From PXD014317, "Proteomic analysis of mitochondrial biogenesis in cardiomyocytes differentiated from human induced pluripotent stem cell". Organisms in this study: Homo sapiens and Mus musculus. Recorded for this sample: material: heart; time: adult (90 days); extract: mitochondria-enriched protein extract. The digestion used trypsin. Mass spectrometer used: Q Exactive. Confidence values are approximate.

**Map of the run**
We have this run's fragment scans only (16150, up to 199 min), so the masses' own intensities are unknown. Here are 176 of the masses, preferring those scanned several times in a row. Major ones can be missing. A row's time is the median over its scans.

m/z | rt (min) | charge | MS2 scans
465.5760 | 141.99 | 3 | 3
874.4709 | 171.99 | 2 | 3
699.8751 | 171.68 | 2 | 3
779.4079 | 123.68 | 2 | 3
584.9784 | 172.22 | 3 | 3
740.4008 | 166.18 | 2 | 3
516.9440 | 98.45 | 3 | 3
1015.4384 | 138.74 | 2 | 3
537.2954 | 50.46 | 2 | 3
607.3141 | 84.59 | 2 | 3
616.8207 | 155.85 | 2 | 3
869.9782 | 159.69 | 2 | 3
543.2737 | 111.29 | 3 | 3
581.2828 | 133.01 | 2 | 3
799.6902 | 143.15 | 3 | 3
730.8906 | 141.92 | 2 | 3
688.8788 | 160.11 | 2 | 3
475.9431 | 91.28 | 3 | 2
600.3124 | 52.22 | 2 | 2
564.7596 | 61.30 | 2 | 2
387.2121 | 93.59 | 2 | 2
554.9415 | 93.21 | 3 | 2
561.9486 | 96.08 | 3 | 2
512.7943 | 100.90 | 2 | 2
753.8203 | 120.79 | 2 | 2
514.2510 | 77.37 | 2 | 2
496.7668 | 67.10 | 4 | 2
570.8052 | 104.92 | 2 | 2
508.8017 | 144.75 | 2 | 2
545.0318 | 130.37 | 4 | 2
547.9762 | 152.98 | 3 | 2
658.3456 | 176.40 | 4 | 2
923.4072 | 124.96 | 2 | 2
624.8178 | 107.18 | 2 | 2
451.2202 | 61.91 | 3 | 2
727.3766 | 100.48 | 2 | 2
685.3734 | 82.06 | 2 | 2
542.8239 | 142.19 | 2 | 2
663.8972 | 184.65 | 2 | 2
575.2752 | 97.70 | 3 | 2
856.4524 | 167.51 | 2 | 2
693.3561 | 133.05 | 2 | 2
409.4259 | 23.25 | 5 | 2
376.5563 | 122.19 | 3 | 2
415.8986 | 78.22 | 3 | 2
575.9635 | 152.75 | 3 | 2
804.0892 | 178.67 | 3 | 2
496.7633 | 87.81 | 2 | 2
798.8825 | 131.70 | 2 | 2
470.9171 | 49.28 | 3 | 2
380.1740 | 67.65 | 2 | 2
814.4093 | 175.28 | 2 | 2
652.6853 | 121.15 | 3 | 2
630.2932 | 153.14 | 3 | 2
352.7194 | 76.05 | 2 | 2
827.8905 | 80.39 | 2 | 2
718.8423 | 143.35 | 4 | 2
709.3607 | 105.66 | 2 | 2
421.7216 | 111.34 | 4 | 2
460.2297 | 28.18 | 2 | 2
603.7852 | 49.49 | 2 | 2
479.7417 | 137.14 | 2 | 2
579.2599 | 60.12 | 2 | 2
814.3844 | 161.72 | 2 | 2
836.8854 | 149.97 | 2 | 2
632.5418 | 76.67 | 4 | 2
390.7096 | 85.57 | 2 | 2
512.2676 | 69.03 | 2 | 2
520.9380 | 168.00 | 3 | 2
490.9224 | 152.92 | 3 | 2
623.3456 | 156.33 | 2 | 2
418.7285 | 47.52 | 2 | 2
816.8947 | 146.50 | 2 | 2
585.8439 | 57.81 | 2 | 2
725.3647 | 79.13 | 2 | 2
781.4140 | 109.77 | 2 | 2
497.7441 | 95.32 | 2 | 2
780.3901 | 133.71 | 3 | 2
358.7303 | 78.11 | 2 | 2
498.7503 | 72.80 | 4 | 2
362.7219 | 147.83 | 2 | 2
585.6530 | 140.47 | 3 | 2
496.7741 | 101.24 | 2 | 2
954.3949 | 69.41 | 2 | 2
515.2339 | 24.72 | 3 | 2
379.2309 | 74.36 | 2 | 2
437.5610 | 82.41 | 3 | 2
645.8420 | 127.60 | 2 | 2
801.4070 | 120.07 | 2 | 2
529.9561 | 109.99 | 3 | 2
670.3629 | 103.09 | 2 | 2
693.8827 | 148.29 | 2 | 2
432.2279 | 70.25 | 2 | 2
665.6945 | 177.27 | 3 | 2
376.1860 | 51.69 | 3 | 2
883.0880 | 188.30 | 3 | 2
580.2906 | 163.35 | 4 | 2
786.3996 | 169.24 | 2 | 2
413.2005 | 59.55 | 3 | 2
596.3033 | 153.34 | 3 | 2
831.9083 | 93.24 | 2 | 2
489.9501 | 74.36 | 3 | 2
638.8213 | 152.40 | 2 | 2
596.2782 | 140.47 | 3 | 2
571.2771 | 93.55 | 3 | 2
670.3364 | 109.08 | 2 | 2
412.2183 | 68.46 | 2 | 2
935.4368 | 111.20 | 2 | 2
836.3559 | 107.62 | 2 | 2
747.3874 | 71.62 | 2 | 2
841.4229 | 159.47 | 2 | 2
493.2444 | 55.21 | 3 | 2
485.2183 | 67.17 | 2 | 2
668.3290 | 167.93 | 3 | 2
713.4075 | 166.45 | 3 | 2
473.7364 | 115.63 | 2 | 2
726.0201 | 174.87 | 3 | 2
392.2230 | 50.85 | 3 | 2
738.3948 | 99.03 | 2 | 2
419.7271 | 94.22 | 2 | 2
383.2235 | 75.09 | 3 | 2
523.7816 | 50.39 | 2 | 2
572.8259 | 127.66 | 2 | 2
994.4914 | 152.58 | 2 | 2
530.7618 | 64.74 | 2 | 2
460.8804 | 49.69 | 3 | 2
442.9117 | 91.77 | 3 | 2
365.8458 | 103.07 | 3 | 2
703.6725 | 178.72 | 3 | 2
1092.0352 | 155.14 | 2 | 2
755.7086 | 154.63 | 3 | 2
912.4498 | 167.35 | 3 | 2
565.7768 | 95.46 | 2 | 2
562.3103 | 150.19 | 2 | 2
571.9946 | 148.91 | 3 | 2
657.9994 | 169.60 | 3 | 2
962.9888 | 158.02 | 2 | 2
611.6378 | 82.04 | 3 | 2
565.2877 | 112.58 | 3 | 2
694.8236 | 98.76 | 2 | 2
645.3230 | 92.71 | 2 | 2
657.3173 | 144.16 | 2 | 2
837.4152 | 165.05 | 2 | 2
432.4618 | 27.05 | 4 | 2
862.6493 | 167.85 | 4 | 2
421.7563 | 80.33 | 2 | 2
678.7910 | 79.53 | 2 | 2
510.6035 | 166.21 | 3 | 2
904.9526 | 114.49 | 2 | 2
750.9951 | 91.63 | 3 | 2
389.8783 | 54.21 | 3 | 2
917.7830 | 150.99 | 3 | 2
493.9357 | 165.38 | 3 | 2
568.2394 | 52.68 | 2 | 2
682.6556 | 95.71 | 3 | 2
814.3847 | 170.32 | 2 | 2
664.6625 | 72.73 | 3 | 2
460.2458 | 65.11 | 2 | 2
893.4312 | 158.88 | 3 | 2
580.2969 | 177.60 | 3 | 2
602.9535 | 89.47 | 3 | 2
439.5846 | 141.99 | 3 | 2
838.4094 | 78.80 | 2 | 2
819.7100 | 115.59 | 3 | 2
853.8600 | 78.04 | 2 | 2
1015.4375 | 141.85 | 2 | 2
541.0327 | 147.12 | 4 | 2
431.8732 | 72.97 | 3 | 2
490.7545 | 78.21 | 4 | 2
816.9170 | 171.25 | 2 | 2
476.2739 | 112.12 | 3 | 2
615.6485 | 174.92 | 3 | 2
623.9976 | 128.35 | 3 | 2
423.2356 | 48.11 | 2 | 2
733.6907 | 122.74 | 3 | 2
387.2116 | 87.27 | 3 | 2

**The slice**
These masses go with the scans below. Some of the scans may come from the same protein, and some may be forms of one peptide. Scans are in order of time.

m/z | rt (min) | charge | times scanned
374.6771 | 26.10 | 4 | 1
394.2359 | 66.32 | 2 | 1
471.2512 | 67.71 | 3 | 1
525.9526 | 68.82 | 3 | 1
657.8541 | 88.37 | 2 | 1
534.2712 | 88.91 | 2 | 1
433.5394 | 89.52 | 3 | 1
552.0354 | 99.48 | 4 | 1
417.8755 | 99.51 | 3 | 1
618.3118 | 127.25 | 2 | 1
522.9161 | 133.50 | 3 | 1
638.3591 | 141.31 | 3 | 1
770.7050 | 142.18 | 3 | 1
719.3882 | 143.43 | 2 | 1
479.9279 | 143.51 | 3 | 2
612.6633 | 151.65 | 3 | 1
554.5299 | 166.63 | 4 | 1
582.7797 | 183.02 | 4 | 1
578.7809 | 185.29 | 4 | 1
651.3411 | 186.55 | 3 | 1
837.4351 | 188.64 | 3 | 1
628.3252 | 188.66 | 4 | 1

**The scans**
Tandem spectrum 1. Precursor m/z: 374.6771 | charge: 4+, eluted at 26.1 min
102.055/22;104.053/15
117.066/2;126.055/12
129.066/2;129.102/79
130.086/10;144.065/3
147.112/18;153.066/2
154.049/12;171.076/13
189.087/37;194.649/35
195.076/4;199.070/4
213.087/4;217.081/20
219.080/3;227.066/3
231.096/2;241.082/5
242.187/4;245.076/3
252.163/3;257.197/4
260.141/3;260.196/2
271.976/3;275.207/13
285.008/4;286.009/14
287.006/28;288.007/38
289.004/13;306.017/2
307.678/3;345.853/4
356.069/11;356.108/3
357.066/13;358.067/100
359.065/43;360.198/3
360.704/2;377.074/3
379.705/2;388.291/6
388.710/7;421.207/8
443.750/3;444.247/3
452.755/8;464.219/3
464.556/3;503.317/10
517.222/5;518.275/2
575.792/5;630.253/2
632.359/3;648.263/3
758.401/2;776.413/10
Match: SEEDMKGSEDLKK
Confidence: 99%
Peak identities: y1 147.112, y2 275.207, y3 388.291, y3^2+ 194.649, y4 503.317, y4^2+ 252.163, y5 632.359, y6^2+ 360.198, y7 776.413, y7^2+ 388.710, y8^2+ 452.755, y9^2+ 518.275, y9^3+ 345.853, y10^2+ 575.792, b2 217.081, y1-H2O 129.102, y1-NH3 130.086, y2-H2O 257.197, y5-H2O^2+ 307.678, y7-H2O 758.401, y7-H2O^2+ 379.705, y8-H2O^2+ 443.750, y8-NH3^2+ 444.247, b2-H2O 199.070, a2 189.087, imm E 102.055, imm M 104.053

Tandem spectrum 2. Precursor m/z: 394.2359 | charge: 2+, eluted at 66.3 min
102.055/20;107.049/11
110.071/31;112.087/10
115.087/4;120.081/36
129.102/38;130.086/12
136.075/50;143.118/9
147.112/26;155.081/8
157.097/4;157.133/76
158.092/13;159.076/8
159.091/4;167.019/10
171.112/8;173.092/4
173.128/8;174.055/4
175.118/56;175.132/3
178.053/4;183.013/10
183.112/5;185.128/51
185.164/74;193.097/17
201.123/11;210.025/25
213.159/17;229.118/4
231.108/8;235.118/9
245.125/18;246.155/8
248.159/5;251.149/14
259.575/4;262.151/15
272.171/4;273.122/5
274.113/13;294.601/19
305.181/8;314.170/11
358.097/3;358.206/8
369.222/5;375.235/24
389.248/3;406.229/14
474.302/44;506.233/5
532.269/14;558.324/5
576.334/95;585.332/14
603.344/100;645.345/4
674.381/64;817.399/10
Match: LAEVLSR
Confidence: 99%
Peak identities: y1 175.118, y2 262.151, y3 375.235, y4 474.302, y5 603.344, y6 674.381, b2 185.128, b3 314.170, y1-NH3 158.092, y2-NH3 245.125, y3-NH3 358.206, y5-H2O 585.332, a2 157.133, LS-CO internal 173.128, LS-H2O internal 183.112, VL-CO internal 185.164, LS internal 201.123, VL internal 213.159, EV internal 229.118, imm E 102.055, imm R-NH3 112.087

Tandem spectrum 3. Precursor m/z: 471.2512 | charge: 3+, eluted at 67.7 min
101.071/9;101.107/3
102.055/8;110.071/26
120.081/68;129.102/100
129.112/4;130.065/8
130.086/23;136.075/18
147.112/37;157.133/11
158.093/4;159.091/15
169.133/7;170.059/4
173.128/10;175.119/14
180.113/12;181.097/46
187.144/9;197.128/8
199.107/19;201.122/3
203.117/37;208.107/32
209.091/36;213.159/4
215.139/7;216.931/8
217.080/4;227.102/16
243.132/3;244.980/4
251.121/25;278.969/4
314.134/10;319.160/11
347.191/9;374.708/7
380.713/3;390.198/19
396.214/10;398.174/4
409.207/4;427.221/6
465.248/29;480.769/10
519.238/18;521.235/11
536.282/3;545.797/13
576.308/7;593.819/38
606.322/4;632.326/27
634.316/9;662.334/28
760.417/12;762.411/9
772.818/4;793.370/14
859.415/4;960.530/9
Match: QPPESLKLEAGDK
Confidence: 99%
Peak identities: y1 147.112, y3 319.160, y4 390.198, y5 519.238, y6 632.326, y7 760.417, y7^2+ 380.713, y9 960.530, y9^2+ 480.769, y11^2+ 593.819, y11^3+ 396.214, y1-H2O 129.102, y1-NH3 130.086, y5-H2O^2+ 251.121, y10-H2O^2+ 536.282, b2-H2O 208.107, b2-NH3 209.091, b5-H2O 521.235, b6-H2O 634.316, b7-H2O 762.411, a1 101.071, p-H2O^3+ 465.248, PES internal 314.134, imm K 101.107, imm E 102.055

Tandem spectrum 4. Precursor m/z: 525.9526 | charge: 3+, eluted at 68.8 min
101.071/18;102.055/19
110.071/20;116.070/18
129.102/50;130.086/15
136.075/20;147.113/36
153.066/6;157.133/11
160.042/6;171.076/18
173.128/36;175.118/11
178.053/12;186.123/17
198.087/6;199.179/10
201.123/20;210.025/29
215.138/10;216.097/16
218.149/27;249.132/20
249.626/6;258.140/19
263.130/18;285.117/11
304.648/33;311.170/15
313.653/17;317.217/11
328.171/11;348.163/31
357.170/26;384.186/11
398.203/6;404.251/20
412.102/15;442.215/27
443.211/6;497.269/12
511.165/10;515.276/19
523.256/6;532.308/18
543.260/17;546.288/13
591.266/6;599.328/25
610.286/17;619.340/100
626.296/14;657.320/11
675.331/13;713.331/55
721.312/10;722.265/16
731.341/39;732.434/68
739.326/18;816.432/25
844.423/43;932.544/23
Match: RGNNTTSLLSQSVAK
Confidence: 99%
Peak identities: y1 147.113, y2 218.149, y3 317.217, y4 404.251, y5 532.308, y6 619.340, y7 732.434, y9 932.544, b3 328.171, b4 442.215, b5 543.260, b7 731.341, b8 844.423, y1-H2O 129.102, y1-NH3 130.086, y2-NH3 201.123, y5-NH3 515.276, y5-NH3^2+ 258.140, b5-H2O^2+ 263.130, b6-H2O 626.296, b6-H2O^2+ 313.653, b7-H2O 713.331, b7-H2O^2+ 357.170, a8 816.432, NT-H2O internal 198.087, NT internal 216.097, imm Q 101.071

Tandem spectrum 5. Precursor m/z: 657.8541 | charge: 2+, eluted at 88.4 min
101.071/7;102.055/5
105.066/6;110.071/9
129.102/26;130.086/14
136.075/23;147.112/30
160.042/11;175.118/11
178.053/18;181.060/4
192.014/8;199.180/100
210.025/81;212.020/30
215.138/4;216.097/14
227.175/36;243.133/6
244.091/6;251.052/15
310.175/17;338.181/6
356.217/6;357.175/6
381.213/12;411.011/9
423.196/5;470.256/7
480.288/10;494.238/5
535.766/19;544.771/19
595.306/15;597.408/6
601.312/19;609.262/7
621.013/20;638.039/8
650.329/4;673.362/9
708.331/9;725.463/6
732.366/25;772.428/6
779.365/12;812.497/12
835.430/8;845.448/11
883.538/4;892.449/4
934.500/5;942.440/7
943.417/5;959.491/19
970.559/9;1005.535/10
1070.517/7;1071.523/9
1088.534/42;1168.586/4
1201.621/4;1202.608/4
Match: IIENLHDVAYK
Confidence: 99%
Peak identities: y1 147.112, y2 310.175, y3 381.213, y5 595.306, y6 732.366, y7 845.448, y8 959.491, y9 1088.534, y9^2+ 544.771, y10 1201.621, y10^2+ 601.312, b2 227.175, b3 356.217, b4 470.256, b7 835.430, b8 934.500, b9 1005.535, y1-H2O 129.102, y1-NH3 130.086, y9-H2O 1070.517, y9-H2O^2+ 535.766, a2 199.180, IE-CO internal 215.138, EN-CO internal 216.097, IE internal 243.133, EN internal 244.091, IEN internal 357.175, HDVA internal 423.196, ENLH internal 494.238, imm E 102.055, imm H 110.071, imm Y 136.075, y9-H2O 13C 1071.523

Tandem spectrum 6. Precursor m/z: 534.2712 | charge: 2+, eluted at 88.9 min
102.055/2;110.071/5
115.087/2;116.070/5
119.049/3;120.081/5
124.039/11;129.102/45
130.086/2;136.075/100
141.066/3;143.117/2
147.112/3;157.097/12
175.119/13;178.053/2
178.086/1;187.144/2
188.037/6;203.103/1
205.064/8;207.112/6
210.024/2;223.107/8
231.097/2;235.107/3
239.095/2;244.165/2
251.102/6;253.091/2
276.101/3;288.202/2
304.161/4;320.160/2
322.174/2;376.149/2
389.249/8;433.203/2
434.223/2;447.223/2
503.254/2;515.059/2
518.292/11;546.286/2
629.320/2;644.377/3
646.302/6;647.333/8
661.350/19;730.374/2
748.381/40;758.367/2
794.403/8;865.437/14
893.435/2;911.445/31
Match: VGYSAGC(cam)VVR
Confidence: 75%
Peak identities: y1 175.119, y6 661.350, y7 748.381, y8 911.445, b2 157.097, b3 320.160, b9 893.435, y7-H2O 730.374, y8-H2O^2+ 447.223, a2 129.102, YS-CO internal 223.107, YS internal 251.102, imm Y 136.075

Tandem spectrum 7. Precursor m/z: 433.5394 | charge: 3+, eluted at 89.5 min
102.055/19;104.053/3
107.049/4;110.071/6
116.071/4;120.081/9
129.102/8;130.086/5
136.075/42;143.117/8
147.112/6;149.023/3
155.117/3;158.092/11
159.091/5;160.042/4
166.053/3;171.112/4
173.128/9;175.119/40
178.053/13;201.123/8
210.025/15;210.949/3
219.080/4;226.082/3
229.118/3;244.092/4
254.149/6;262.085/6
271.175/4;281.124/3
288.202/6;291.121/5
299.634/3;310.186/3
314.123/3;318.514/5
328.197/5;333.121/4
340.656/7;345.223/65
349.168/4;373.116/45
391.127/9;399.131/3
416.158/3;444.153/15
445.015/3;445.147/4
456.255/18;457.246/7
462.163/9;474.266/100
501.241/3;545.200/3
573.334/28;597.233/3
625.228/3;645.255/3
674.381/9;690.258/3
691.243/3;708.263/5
Match: ENM(ox)AYTVEGIR
Confidence: 99%
Peak identities: y1 175.119, y2 288.202, y3 345.223, y4 474.266, y5 573.334, y6 674.381, b2 244.092, b3 391.127, b4 462.163, b5 625.228, y1-NH3 158.092, y2-NH3 271.175, y3-NH3 328.197, y4-H2O 456.255, b2-H2O 226.082, b3-H2O 373.116, b4-H2O 444.153, b6-H2O 708.263, a1 102.055, a5 597.233, GI-CO internal 143.117, GI internal 171.112, TV-CO internal 173.128, TV internal 201.123, M(ox)A internal 219.080, VE internal 229.118, NM(ox) internal 262.085, NM(ox)A internal 333.121, imm M 104.053, imm Y 136.075

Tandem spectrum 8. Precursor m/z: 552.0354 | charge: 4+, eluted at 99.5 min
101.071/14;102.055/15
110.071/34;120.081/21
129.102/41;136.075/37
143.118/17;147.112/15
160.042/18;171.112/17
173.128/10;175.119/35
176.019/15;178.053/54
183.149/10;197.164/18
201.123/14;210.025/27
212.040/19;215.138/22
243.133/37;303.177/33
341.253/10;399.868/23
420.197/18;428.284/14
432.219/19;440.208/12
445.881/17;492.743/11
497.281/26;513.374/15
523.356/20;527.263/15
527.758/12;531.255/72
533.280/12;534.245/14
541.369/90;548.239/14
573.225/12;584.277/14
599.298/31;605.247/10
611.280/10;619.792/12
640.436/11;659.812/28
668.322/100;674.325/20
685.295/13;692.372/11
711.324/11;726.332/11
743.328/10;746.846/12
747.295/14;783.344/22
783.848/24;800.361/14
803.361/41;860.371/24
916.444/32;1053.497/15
Match: KVLSLVDDPANHIENQEQR
Confidence: 99%
Peak identities: y1 175.119, y2 303.177, y3 432.219, y5 674.325, y6 803.361, y7 916.444, y8 1053.497, y9^2+ 584.277, y10^2+ 619.792, y11^2+ 668.322, y11^3+ 445.881, y13^2+ 783.344, b3 341.253, b4 428.284, b5 541.369, b6 640.436, y10-NH3^2+ 611.280, y11-NH3^2+ 659.812, b5-H2O 523.356, a5 513.374, LS-CO internal 173.128, LS internal 201.123, IE-CO internal 215.138, IE internal 243.133, PANH internal 420.197, PANHI internal 533.280, imm Q 101.071, imm E 102.055, imm H 110.071, y13^2+ 13C 783.848

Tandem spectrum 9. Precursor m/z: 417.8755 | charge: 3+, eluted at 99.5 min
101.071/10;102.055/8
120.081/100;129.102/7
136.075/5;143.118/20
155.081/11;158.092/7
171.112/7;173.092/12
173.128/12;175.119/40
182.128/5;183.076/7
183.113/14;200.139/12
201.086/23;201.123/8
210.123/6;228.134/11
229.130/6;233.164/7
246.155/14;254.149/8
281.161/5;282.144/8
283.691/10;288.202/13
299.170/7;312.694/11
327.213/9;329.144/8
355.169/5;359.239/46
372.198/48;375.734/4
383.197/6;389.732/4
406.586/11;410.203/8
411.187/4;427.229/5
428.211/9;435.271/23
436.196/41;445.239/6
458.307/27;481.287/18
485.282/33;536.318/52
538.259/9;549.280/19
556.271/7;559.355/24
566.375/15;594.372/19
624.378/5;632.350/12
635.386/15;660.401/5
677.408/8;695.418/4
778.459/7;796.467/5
Match: QVAEQFLNM(ox)R
Confidence: 99%
Peak identities: y1 175.119, y3 436.196, y4 549.280, b2 228.134, b3 299.170, b4 428.211, b5 556.271, y1-NH3 158.092, y3-CH4SO 372.198, y4-CH4SO 485.282, y5-CH4SO 632.350, b2-H2O 210.123, b3-H2O 281.161, b3-NH3 282.144, b4-H2O 410.203, b4-NH3 411.187, b5-H2O 538.259, a1 101.071, a2 200.139, AEQ internal 329.144, imm E 102.055, imm F 120.081
Probably co-isolated: GIRPGLTTVLAR/3 at m/z 418.59, with b2 171.112, y2 246.155, b3 327.213, y3 359.239, y4 458.307, b5 481.287, y5 559.355, b6 594.372, y6 660.401, b7 695.418, b8 796.467

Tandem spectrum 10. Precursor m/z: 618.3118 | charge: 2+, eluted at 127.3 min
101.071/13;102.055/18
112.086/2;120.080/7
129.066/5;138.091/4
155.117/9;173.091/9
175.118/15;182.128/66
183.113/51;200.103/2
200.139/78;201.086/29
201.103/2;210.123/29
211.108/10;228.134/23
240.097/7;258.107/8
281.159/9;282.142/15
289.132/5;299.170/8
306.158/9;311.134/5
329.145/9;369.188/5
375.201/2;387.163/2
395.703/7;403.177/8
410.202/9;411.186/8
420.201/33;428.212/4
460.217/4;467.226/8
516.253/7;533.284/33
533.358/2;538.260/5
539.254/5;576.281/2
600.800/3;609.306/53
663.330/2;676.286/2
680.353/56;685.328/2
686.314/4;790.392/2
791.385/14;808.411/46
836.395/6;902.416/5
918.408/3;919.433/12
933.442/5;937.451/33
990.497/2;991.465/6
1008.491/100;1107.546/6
Against scan 9, the neutral mass is about 16.00 Da lighter. Recurring here: that scan's b2, b3, b4 and y1. Shifted by that mass: that scan's y3 to 420.201, y4 to 533.284.
Match: QVAEQFLNMR
Confidence: 99%
Peak identities: y1 175.118, y2 306.158, y3 420.201, y4 533.284, y5 680.353, y6 808.411, y7 937.451, y8 1008.491, b2 228.134, b3 299.170, b4 428.212, y2-NH3 289.132, y3-NH3 403.177, y4-NH3 516.253, y5-NH3 663.330, y6-NH3 791.385, y8-NH3 991.465, b2-H2O 210.123, b2-NH3 211.108, b3-H2O 281.159, b3-NH3 282.142, b4-H2O 410.202, b4-NH3 411.186, b5-H2O 538.260, b6-H2O 685.328, b6-NH3 686.314, a1 101.071, a2 200.139, p-H2O^2+ 609.306, AE-CO internal 173.091, AE internal 201.086, EQ-H2O internal 240.097, EQ internal 258.107, AEQ-H2O internal 311.134, AEQ internal 329.145, FLN internal 375.201, imm E 102.055, imm R-NH3 112.086, imm F 120.080

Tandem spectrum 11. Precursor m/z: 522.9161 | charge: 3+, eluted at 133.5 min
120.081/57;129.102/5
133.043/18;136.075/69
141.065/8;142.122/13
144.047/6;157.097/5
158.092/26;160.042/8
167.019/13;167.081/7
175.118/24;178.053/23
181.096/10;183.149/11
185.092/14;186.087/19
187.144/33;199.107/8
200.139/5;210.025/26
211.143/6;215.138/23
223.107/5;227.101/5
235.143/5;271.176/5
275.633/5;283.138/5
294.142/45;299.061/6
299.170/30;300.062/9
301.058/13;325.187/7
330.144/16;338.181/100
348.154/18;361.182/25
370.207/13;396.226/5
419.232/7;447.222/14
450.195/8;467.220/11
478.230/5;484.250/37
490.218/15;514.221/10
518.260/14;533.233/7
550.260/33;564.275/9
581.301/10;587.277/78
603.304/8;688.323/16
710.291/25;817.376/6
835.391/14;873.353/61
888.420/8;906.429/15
Match: NALANPLYC(cam)PDYR
Confidence: 99%
Peak identities: y1 175.118, y2 338.181, y4 550.260, y4^2+ 275.633, y5 710.291, y6 873.353, b2 186.087, b3 299.170, b4 370.207, b5 484.250, b6 581.301, y4-NH3 533.233, b5-NH3 467.220, b6-NH3 564.275, a2 158.092, a3 271.176, PL-CO internal 183.149, PL internal 211.143, ANP internal 283.138, NPL internal 325.187, LANP internal 396.226, imm C(cam) 133.043, imm Y 136.075
Probably co-isolated: ITPSYVAFTPEGER/3 at m/z 522.93, with b2 215.138, y3 361.182, y5 587.277, y6 688.323, y7 835.391, y8 906.429

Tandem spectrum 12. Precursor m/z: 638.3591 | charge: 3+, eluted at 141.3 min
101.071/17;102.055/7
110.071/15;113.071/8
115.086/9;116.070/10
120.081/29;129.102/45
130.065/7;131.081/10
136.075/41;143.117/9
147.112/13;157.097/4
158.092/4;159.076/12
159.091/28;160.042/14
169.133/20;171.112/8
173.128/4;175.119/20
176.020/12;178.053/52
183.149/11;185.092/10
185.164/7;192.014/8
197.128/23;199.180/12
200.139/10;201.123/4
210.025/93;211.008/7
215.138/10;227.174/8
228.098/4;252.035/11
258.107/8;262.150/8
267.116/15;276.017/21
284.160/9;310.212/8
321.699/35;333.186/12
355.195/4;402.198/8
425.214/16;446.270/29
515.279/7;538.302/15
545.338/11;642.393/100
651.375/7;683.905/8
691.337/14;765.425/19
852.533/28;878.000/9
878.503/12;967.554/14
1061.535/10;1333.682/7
Match: GTSSTILSAKDPLPVIASR
Confidence: 99%
Peak identities: y1 175.119, y2 262.150, y3 333.186, y4 446.270, y5 545.338, y6 642.393, y6^2+ 321.699, y8 852.533, y9 967.554, y13^2+ 683.905, y17^2+ 878.000, b2 159.076, b11 1061.535, y1-NH3 158.092, b3-H2O 228.098, a2 131.081, LPV internal 310.212, SAKD internal 402.198, y17^2+ 13C 878.503

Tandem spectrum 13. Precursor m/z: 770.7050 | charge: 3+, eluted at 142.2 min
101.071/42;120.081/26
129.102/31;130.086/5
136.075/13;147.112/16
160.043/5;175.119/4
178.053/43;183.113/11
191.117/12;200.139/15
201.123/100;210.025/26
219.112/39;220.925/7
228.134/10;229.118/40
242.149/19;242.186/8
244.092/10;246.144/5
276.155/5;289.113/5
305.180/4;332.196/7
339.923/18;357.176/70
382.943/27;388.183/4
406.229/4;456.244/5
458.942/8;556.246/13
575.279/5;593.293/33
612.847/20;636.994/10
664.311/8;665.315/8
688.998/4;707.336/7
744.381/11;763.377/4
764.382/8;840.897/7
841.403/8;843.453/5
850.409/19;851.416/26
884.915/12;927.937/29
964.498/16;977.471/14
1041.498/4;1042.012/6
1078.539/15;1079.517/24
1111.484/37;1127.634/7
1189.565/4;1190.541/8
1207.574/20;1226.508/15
Match: DIQVSSGGVLKDPC(cam)FNPGYEK
Confidence: 99%
Peak identities: y1 147.112, y2 276.155, y5 593.293, y6 707.336, y9 1111.484, y9^2+ 556.246, y10 1226.508, y15^2+ 840.897, y17^2+ 927.937, y18^2+ 977.471, y19^2+ 1041.498, b2 229.118, b3 357.176, b4 456.244, y1-H2O 129.102, y1-NH3 130.086, y5-H2O 575.279, b16-H2O^2+ 850.409, a2 201.123, QV-CO internal 200.139, QV internal 228.134, IQ internal 242.149, LK internal 242.186, SSGG internal 289.113, imm Q 101.071, imm F 120.081, imm Y 136.075, y15^2+ 13C 841.403

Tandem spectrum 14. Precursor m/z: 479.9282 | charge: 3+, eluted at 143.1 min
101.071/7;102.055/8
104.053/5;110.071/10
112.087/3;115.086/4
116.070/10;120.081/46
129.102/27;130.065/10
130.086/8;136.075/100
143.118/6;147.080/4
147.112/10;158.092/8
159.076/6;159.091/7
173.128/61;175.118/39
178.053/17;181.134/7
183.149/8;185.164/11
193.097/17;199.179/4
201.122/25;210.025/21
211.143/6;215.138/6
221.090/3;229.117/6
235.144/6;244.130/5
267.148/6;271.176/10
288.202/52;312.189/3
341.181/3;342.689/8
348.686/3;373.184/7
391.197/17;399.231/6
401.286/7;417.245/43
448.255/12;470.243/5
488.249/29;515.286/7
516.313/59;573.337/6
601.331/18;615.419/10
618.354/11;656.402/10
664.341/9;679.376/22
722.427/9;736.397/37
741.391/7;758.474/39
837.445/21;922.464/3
Match: KDFPLTGYVELR
Confidence: 99%
Peak identities: y1 175.118, y2 288.202, y3 417.245, y4 516.313, y5 679.376, y6 736.397, y7 837.445, b2 244.130, b3 391.197, b4 488.249, b5 601.331, b8 922.464, y1-NH3 158.092, y2-NH3 271.176, y3-H2O 399.231, y9-H2O^2+ 515.286, b3-H2O 373.184, b4-H2O 470.243, b6-H2O^2+ 342.689, b7-H2O 741.391, a5 573.337, TG internal 159.076, PL-CO internal 183.149, GY-CO internal 193.097, VE-CO internal 201.122, PL internal 211.143, LT internal 215.138, GY internal 221.090, VE internal 229.117, PLT internal 312.189, imm E 102.055, imm R-NH3 112.087, imm F 120.081, imm Y 136.075

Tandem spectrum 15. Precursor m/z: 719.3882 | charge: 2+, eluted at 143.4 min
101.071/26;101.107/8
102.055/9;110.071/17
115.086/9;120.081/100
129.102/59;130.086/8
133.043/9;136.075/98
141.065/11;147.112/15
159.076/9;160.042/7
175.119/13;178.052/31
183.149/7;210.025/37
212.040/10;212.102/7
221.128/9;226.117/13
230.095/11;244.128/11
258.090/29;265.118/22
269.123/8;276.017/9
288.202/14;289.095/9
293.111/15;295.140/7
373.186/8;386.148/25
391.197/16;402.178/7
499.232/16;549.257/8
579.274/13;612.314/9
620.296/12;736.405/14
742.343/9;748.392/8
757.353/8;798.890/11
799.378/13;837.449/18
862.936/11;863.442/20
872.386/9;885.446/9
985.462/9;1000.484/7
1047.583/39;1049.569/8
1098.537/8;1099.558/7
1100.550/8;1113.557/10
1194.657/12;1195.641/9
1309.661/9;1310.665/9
The same neutral mass as scan 14, in a different charge state and at about the same time. The peaks in common include scan 14's b2, b3, y1, y2, y6 and y7.
Match: KDFPLTGYVELR
Confidence: 99%
Peak identities: y1 175.119, y2 288.202, y6 736.405, y7 837.449, y9 1047.583, y10 1194.657, y11 1309.661, b2 244.128, b3 391.197, b2-H2O 226.117, b3-H2O 373.186, a1 101.107, imm E 102.055, imm F 120.081, imm Y 136.075, y11 13C 1310.665
Probably co-isolated: KYESAYGTQFTPC(cam)QLLLDHANNSSK/4 at m/z 718.84, with y1 147.112, b5 579.274, y6 620.296, b6 742.343, y7 757.353, y8 872.386

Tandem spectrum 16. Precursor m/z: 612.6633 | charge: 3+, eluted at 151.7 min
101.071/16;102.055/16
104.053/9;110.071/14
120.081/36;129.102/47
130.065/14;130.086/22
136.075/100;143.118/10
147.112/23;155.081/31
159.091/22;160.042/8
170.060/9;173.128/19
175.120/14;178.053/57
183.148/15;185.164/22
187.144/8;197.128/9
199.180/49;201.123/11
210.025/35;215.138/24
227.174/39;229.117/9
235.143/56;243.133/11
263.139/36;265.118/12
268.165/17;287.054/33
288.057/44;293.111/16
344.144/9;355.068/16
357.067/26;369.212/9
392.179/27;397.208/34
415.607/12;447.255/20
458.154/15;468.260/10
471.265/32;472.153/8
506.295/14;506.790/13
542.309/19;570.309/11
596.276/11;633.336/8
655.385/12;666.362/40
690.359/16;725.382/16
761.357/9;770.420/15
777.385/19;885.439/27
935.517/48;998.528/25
Match: VYEIPGLEPITYEGKK
Confidence: 90%
Peak identities: y1 147.112, y6 725.382, y8 935.517, y8^2+ 468.260, y12^2+ 666.362, b2 263.139, b3 392.179, y1-H2O 129.102, y1-NH3 130.086, a2 235.143, IPG internal 268.165, EIPG internal 397.208, imm E 102.055, imm Y 136.075

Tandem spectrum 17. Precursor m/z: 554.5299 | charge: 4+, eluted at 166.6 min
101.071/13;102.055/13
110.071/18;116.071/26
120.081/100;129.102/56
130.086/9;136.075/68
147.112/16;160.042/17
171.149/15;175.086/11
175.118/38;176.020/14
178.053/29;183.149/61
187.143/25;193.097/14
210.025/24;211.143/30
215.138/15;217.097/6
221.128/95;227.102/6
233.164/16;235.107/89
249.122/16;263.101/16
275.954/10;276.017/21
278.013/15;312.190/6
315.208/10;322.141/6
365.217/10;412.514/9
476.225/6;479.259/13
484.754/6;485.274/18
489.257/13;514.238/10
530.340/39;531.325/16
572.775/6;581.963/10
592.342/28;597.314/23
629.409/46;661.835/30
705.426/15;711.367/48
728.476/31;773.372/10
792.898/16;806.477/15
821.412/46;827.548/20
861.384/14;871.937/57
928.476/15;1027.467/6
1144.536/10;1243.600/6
Match: DFPLTGYVELRYDDEVKR
Confidence: 99%
Peak identities: y1 175.118, y4 531.325, y9^2+ 597.314, y10^2+ 661.835, y11^2+ 711.367, y12^2+ 792.898, y13^2+ 821.412, y14^2+ 871.937, y15^2+ 928.476, b2 263.101, a2 235.107, PLT internal 312.190, TGY internal 322.141, imm E 102.055, imm F 120.081, imm Y 136.075

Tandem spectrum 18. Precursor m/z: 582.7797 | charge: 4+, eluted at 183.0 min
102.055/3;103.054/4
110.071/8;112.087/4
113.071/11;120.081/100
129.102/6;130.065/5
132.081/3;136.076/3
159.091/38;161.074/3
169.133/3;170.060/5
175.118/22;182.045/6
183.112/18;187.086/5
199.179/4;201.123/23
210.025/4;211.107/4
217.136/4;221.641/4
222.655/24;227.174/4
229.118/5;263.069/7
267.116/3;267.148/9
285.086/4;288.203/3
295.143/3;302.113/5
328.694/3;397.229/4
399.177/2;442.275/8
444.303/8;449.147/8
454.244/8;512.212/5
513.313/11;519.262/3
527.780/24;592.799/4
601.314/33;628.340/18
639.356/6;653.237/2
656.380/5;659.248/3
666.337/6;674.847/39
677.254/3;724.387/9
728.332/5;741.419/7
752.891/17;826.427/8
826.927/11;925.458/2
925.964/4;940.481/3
Match: EVWDM(ox)FGVFFFNHPDLRR
Confidence: 99%
Peak identities: y1 175.118, y3 444.303, y3^2+ 222.655, y5 656.380, y5^2+ 328.694, y7^2+ 454.244, y8^2+ 527.780, y9^2+ 601.314, y10^2+ 674.847, y11^2+ 724.387, y12^2+ 752.891, y13^2+ 826.427, b2 229.118, b5 677.254, y5-NH3 639.356, y8-NH3^2+ 519.262, y9-NH3^2+ 592.799, y10-NH3^2+ 666.337, b2-H2O 211.107, b4-H2O 512.212, b5-H2O 659.248, a1 102.055, a2 201.123, DM(ox) internal 263.069, FF-CO internal 267.148, FF internal 295.143, WD internal 302.113, FNH internal 399.177, WDM(ox) internal 449.147, imm H 110.071, imm R-NH3 112.087, imm F 120.081, imm W 159.091, y13^2+ 13C 826.927

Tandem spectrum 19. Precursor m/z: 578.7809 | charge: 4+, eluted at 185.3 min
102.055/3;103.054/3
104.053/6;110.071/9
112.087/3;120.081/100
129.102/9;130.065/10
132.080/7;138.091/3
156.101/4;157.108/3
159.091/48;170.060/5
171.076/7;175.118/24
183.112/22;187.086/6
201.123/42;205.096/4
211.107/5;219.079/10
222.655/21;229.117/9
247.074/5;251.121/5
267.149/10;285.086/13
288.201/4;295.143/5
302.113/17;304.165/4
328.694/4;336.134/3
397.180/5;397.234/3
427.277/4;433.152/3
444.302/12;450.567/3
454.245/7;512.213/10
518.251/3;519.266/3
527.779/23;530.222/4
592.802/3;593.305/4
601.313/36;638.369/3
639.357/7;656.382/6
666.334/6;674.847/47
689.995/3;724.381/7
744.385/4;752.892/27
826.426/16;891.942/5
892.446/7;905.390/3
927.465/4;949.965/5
Relative to scan 18, this peptide measures about 16.00 Da lighter. Recurring here: that scan's y5^2+, y7^2+, y8^2+, y9^2+, y10^2+, y11^2+, y12^2+ and y13^2+.
Match: EVWDMFGVFFFNHPDLRR
Confidence: 99%
Peak identities: y1 175.118, y3 444.302, y3^2+ 222.655, y5 656.382, y5^2+ 328.694, y7^2+ 454.245, y8^2+ 527.779, y9^2+ 601.313, y10^2+ 674.847, y11^2+ 724.381, y12^2+ 752.892, y13^2+ 826.426, y14^2+ 891.942, b2 229.117, b4 530.222, y1-H2O 157.108, y3-NH3 427.277, y5-H2O 638.369, y5-NH3 639.357, y8-NH3^2+ 519.266, y9-NH3^2+ 592.802, y10-NH3^2+ 666.334, y12-NH3^2+ 744.385, b2-H2O 211.107, b4-H2O 512.213, a1 102.055, a2 201.123, FG internal 205.096, DM-CO internal 219.079, DM internal 247.074, FF-CO internal 267.149, FF internal 295.143, WD internal 302.113, FGV internal 304.165, MFG internal 336.134, WDM internal 433.152, imm M 104.053, imm H 110.071, imm R-NH3 112.087, imm F 120.081, imm W 159.091, y9-NH3^2+ 13C 593.305, y14^2+ 13C 892.446

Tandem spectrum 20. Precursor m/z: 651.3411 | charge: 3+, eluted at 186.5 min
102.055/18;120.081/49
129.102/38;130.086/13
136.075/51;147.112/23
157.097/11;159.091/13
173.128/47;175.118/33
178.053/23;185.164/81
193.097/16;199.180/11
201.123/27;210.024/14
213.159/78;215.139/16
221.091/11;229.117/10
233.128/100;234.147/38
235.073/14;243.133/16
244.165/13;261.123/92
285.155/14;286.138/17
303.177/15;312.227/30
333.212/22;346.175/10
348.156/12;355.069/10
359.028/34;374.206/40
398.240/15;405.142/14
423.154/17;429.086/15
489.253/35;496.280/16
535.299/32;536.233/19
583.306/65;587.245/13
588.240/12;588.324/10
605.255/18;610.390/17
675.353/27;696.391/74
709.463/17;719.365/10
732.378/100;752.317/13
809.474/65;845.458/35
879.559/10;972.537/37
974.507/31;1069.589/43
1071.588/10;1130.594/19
Match: TSSM(ox)IFSIPYIISYVSK
Confidence: 99%
Peak identities: y1 147.112, y2 234.147, y3 333.212, y4 496.280, y5 583.306, y6 696.391, y7 809.474, y8 972.537, y9 1069.589, y9^2+ 535.299, b4 423.154, b5 536.233, y1-H2O 129.102, y1-NH3 130.086, b4-H2O 405.142, SM(ox)I internal 348.156, IPY internal 374.206, imm F 120.081, imm Y 136.075
Probably co-isolated: LVVIGAGVIGVELGSVWQR/3 at m/z 651.38, with y1 175.118, b2 213.159, y2 303.177, b3 312.227, y3 489.253, y4 588.324, b7 610.390, y5 675.353, b8 709.463, y6 732.378, y7 845.458, b10 879.559, y8 974.507, y10 1130.594

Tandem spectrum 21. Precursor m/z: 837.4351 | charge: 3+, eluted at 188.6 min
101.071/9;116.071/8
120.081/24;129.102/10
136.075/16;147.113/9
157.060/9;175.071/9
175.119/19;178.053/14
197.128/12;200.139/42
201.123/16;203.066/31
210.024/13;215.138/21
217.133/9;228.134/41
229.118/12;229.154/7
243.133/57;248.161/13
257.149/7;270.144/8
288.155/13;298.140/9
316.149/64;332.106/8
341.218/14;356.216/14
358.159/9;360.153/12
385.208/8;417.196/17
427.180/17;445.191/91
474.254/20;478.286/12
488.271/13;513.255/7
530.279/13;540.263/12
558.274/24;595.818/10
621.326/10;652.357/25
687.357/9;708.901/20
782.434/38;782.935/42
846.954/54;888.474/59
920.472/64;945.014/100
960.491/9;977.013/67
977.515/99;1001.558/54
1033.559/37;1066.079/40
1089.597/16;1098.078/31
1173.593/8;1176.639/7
Match: SDIEILM(ox)EFLLNVTTAPEFRR
Confidence: 99%
Peak identities: y1 175.119, y3 478.286, y8 977.515, y10^2+ 595.818, y11^2+ 652.357, y12^2+ 708.901, y13^2+ 782.434, y14^2+ 846.954, y15^2+ 920.472, y16^2+ 977.013, y17^2+ 1033.559, y18^2+ 1098.078, b2 203.066, b3 316.149, b4 445.191, b5 558.274, y5-NH3 687.357, y8-NH3 960.491, y9-NH3^2+ 530.279, y10-NH3 1173.593, y15-CH4SO^2+ 888.474, y16-CH4SO^2+ 945.014, y17-CH4SO^2+ 1001.558, y18-CH4SO^2+ 1066.079, b3-H2O 298.140, b4-H2O 427.180, b5-H2O 540.263, a2 175.071, a3 288.155, a4 417.196, LN-CO internal 200.139, VT internal 201.123, IE-CO internal 215.138, LN internal 228.134, DI internal 229.118, IE internal 243.133, TAP internal 270.144, LLN internal 341.218, IEI internal 356.216, DIE internal 358.159, imm F 120.081, y13^2+ 13C 782.935

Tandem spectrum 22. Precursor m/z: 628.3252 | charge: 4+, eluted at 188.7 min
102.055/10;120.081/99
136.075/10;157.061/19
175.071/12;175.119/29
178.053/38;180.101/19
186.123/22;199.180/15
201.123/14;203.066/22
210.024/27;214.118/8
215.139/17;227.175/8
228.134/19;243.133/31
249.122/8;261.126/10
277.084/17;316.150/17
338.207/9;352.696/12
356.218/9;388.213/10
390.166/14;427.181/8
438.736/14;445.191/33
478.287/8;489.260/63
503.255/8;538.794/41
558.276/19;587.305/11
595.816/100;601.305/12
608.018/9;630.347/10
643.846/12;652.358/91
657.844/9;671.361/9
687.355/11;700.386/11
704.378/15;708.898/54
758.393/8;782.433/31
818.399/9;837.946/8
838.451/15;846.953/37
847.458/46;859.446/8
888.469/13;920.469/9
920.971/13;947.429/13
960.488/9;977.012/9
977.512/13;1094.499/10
Same neutral mass as scan 21, at another charge and at about the same time. Shared peaks include scan 21's y8, y10^2+, y11^2+, y12^2+, y13^2+, y14^2+, y15^2+ and y16^2+.
Match: SDIEILM(ox)EFLLNVTTAPEFRR
Confidence: 99%
Peak identities: y1 175.119, y3 478.287, y5 704.378, y5^2+ 352.696, y6^2+ 388.213, y7^2+ 438.736, y8 977.512, y8^2+ 489.260, y9^2+ 538.794, y10^2+ 595.816, y11^2+ 652.358, y12^2+ 708.898, y13^2+ 782.433, y14^2+ 846.953, y15^2+ 920.469, y16^2+ 977.012, b2 203.066, b3 316.150, b4 445.191, b5 558.276, b6 671.361, b7 818.399, b8 947.429, b9 1094.499, y5-NH3 687.355, y6-NH3 758.393, y7-NH3 859.446, y8-NH3 960.488, y10-NH3^2+ 587.305, y11-NH3^2+ 643.846, y12-NH3^2+ 700.386, y14-H2O^2+ 837.946, y15-CH4SO^2+ 888.469, b4-H2O 427.181, a2 175.071, NV-CO internal 186.123, IL-CO internal 199.180, VT internal 201.123, NV internal 214.118, IE-CO internal 215.139, IL internal 227.175, LN internal 228.134, IE internal 243.133, LM(ox) internal 261.126, M(ox)E internal 277.084, IEI-H2O internal 338.207, IEI internal 356.218, LM(ox)E internal 390.166, EILM(ox) internal 503.255, imm E 102.055, imm F 120.081, y14-H2O^2+ 13C 838.451, y14^2+ 13C 847.458, y15^2+ 13C 920.971

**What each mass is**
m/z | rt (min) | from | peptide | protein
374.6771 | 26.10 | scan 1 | SEEDMKGSEDLKK | Mb
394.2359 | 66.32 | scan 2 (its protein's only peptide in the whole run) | LAEVLSR | Fastkd2 (or a close relative) (rests on one peptide)
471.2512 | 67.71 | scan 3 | QPPESLKLEAGDK | Ndufs3
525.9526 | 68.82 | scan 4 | RGNNTTSLLSQSVAK | Uqcrc2
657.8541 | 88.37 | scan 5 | IIENLHDVAYK | Uqcrc2
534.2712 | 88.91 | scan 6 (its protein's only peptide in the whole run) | VGYSAGC(cam)VVR (uncertain) | Myo15a, if the peptide is right (rests on one peptide)
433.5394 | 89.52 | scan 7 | ENM(ox)AYTVEGIR | Uqcrc2
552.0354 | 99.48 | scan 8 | KVLSLVDDPANHIENQEQR | Mrpl37
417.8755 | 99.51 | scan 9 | QVAEQFLNM(ox)R | Uqcrc2
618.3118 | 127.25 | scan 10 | QVAEQFLNMR | Uqcrc2
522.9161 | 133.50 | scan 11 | NALANPLYC(cam)PDYR | Uqcrc2
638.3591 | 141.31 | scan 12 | GTSSTILSAKDPLPVIASR | Mrpl37
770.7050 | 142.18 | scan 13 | DIQVSSGGVLKDPC(cam)FNPGYEK | Entpd1
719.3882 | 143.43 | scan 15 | KDFPLTGYVELR | Ndufs3
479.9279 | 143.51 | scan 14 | KDFPLTGYVELR | Ndufs3
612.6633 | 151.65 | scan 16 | VYEIPGLEPITYEGKK | Mrpl37
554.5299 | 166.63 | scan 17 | DFPLTGYVELRYDDEVKR | Ndufs3
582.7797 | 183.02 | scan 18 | EVWDM(ox)FGVFFFNHPDLRR | Ndufs3
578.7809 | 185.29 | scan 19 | EVWDMFGVFFFNHPDLRR | Ndufs3
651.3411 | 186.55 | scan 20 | TSSM(ox)IFSIPYIISYVSK | Fahd1
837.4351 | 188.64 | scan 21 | SDIEILM(ox)EFLLNVTTAPEFRR | Uqcrc2
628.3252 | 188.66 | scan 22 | SDIEILM(ox)EFLLNVTTAPEFRR | Uqcrc2

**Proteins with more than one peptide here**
- Scans 3, 14, 15, 17, 18 and 19: 4 peptides of NADH dehydrogenase [ubiquinone] iron-sulfur protein 3, mitochondrial (Ndufs3, Q9DCT2). These scans cover residues 168-185, 199-217 and 246-258 of its 263 residues.
- Scans 4, 5, 7, 9, 10, 11, 21 and 22: 6 peptides of Cytochrome b-c1 complex subunit 2, mitochondrial (Uqcrc2, Q9DB77). These scans cover residues 117-148, 173-196, 232-241 and 301-315 of its 453 residues.
- Scans 8, 12 and 16: 3 peptides of Large ribosomal subunit protein mL37 (Mrpl37, Q921S7). These scans cover residues 49-64, 135-153 and 224-242 of its 423 residues.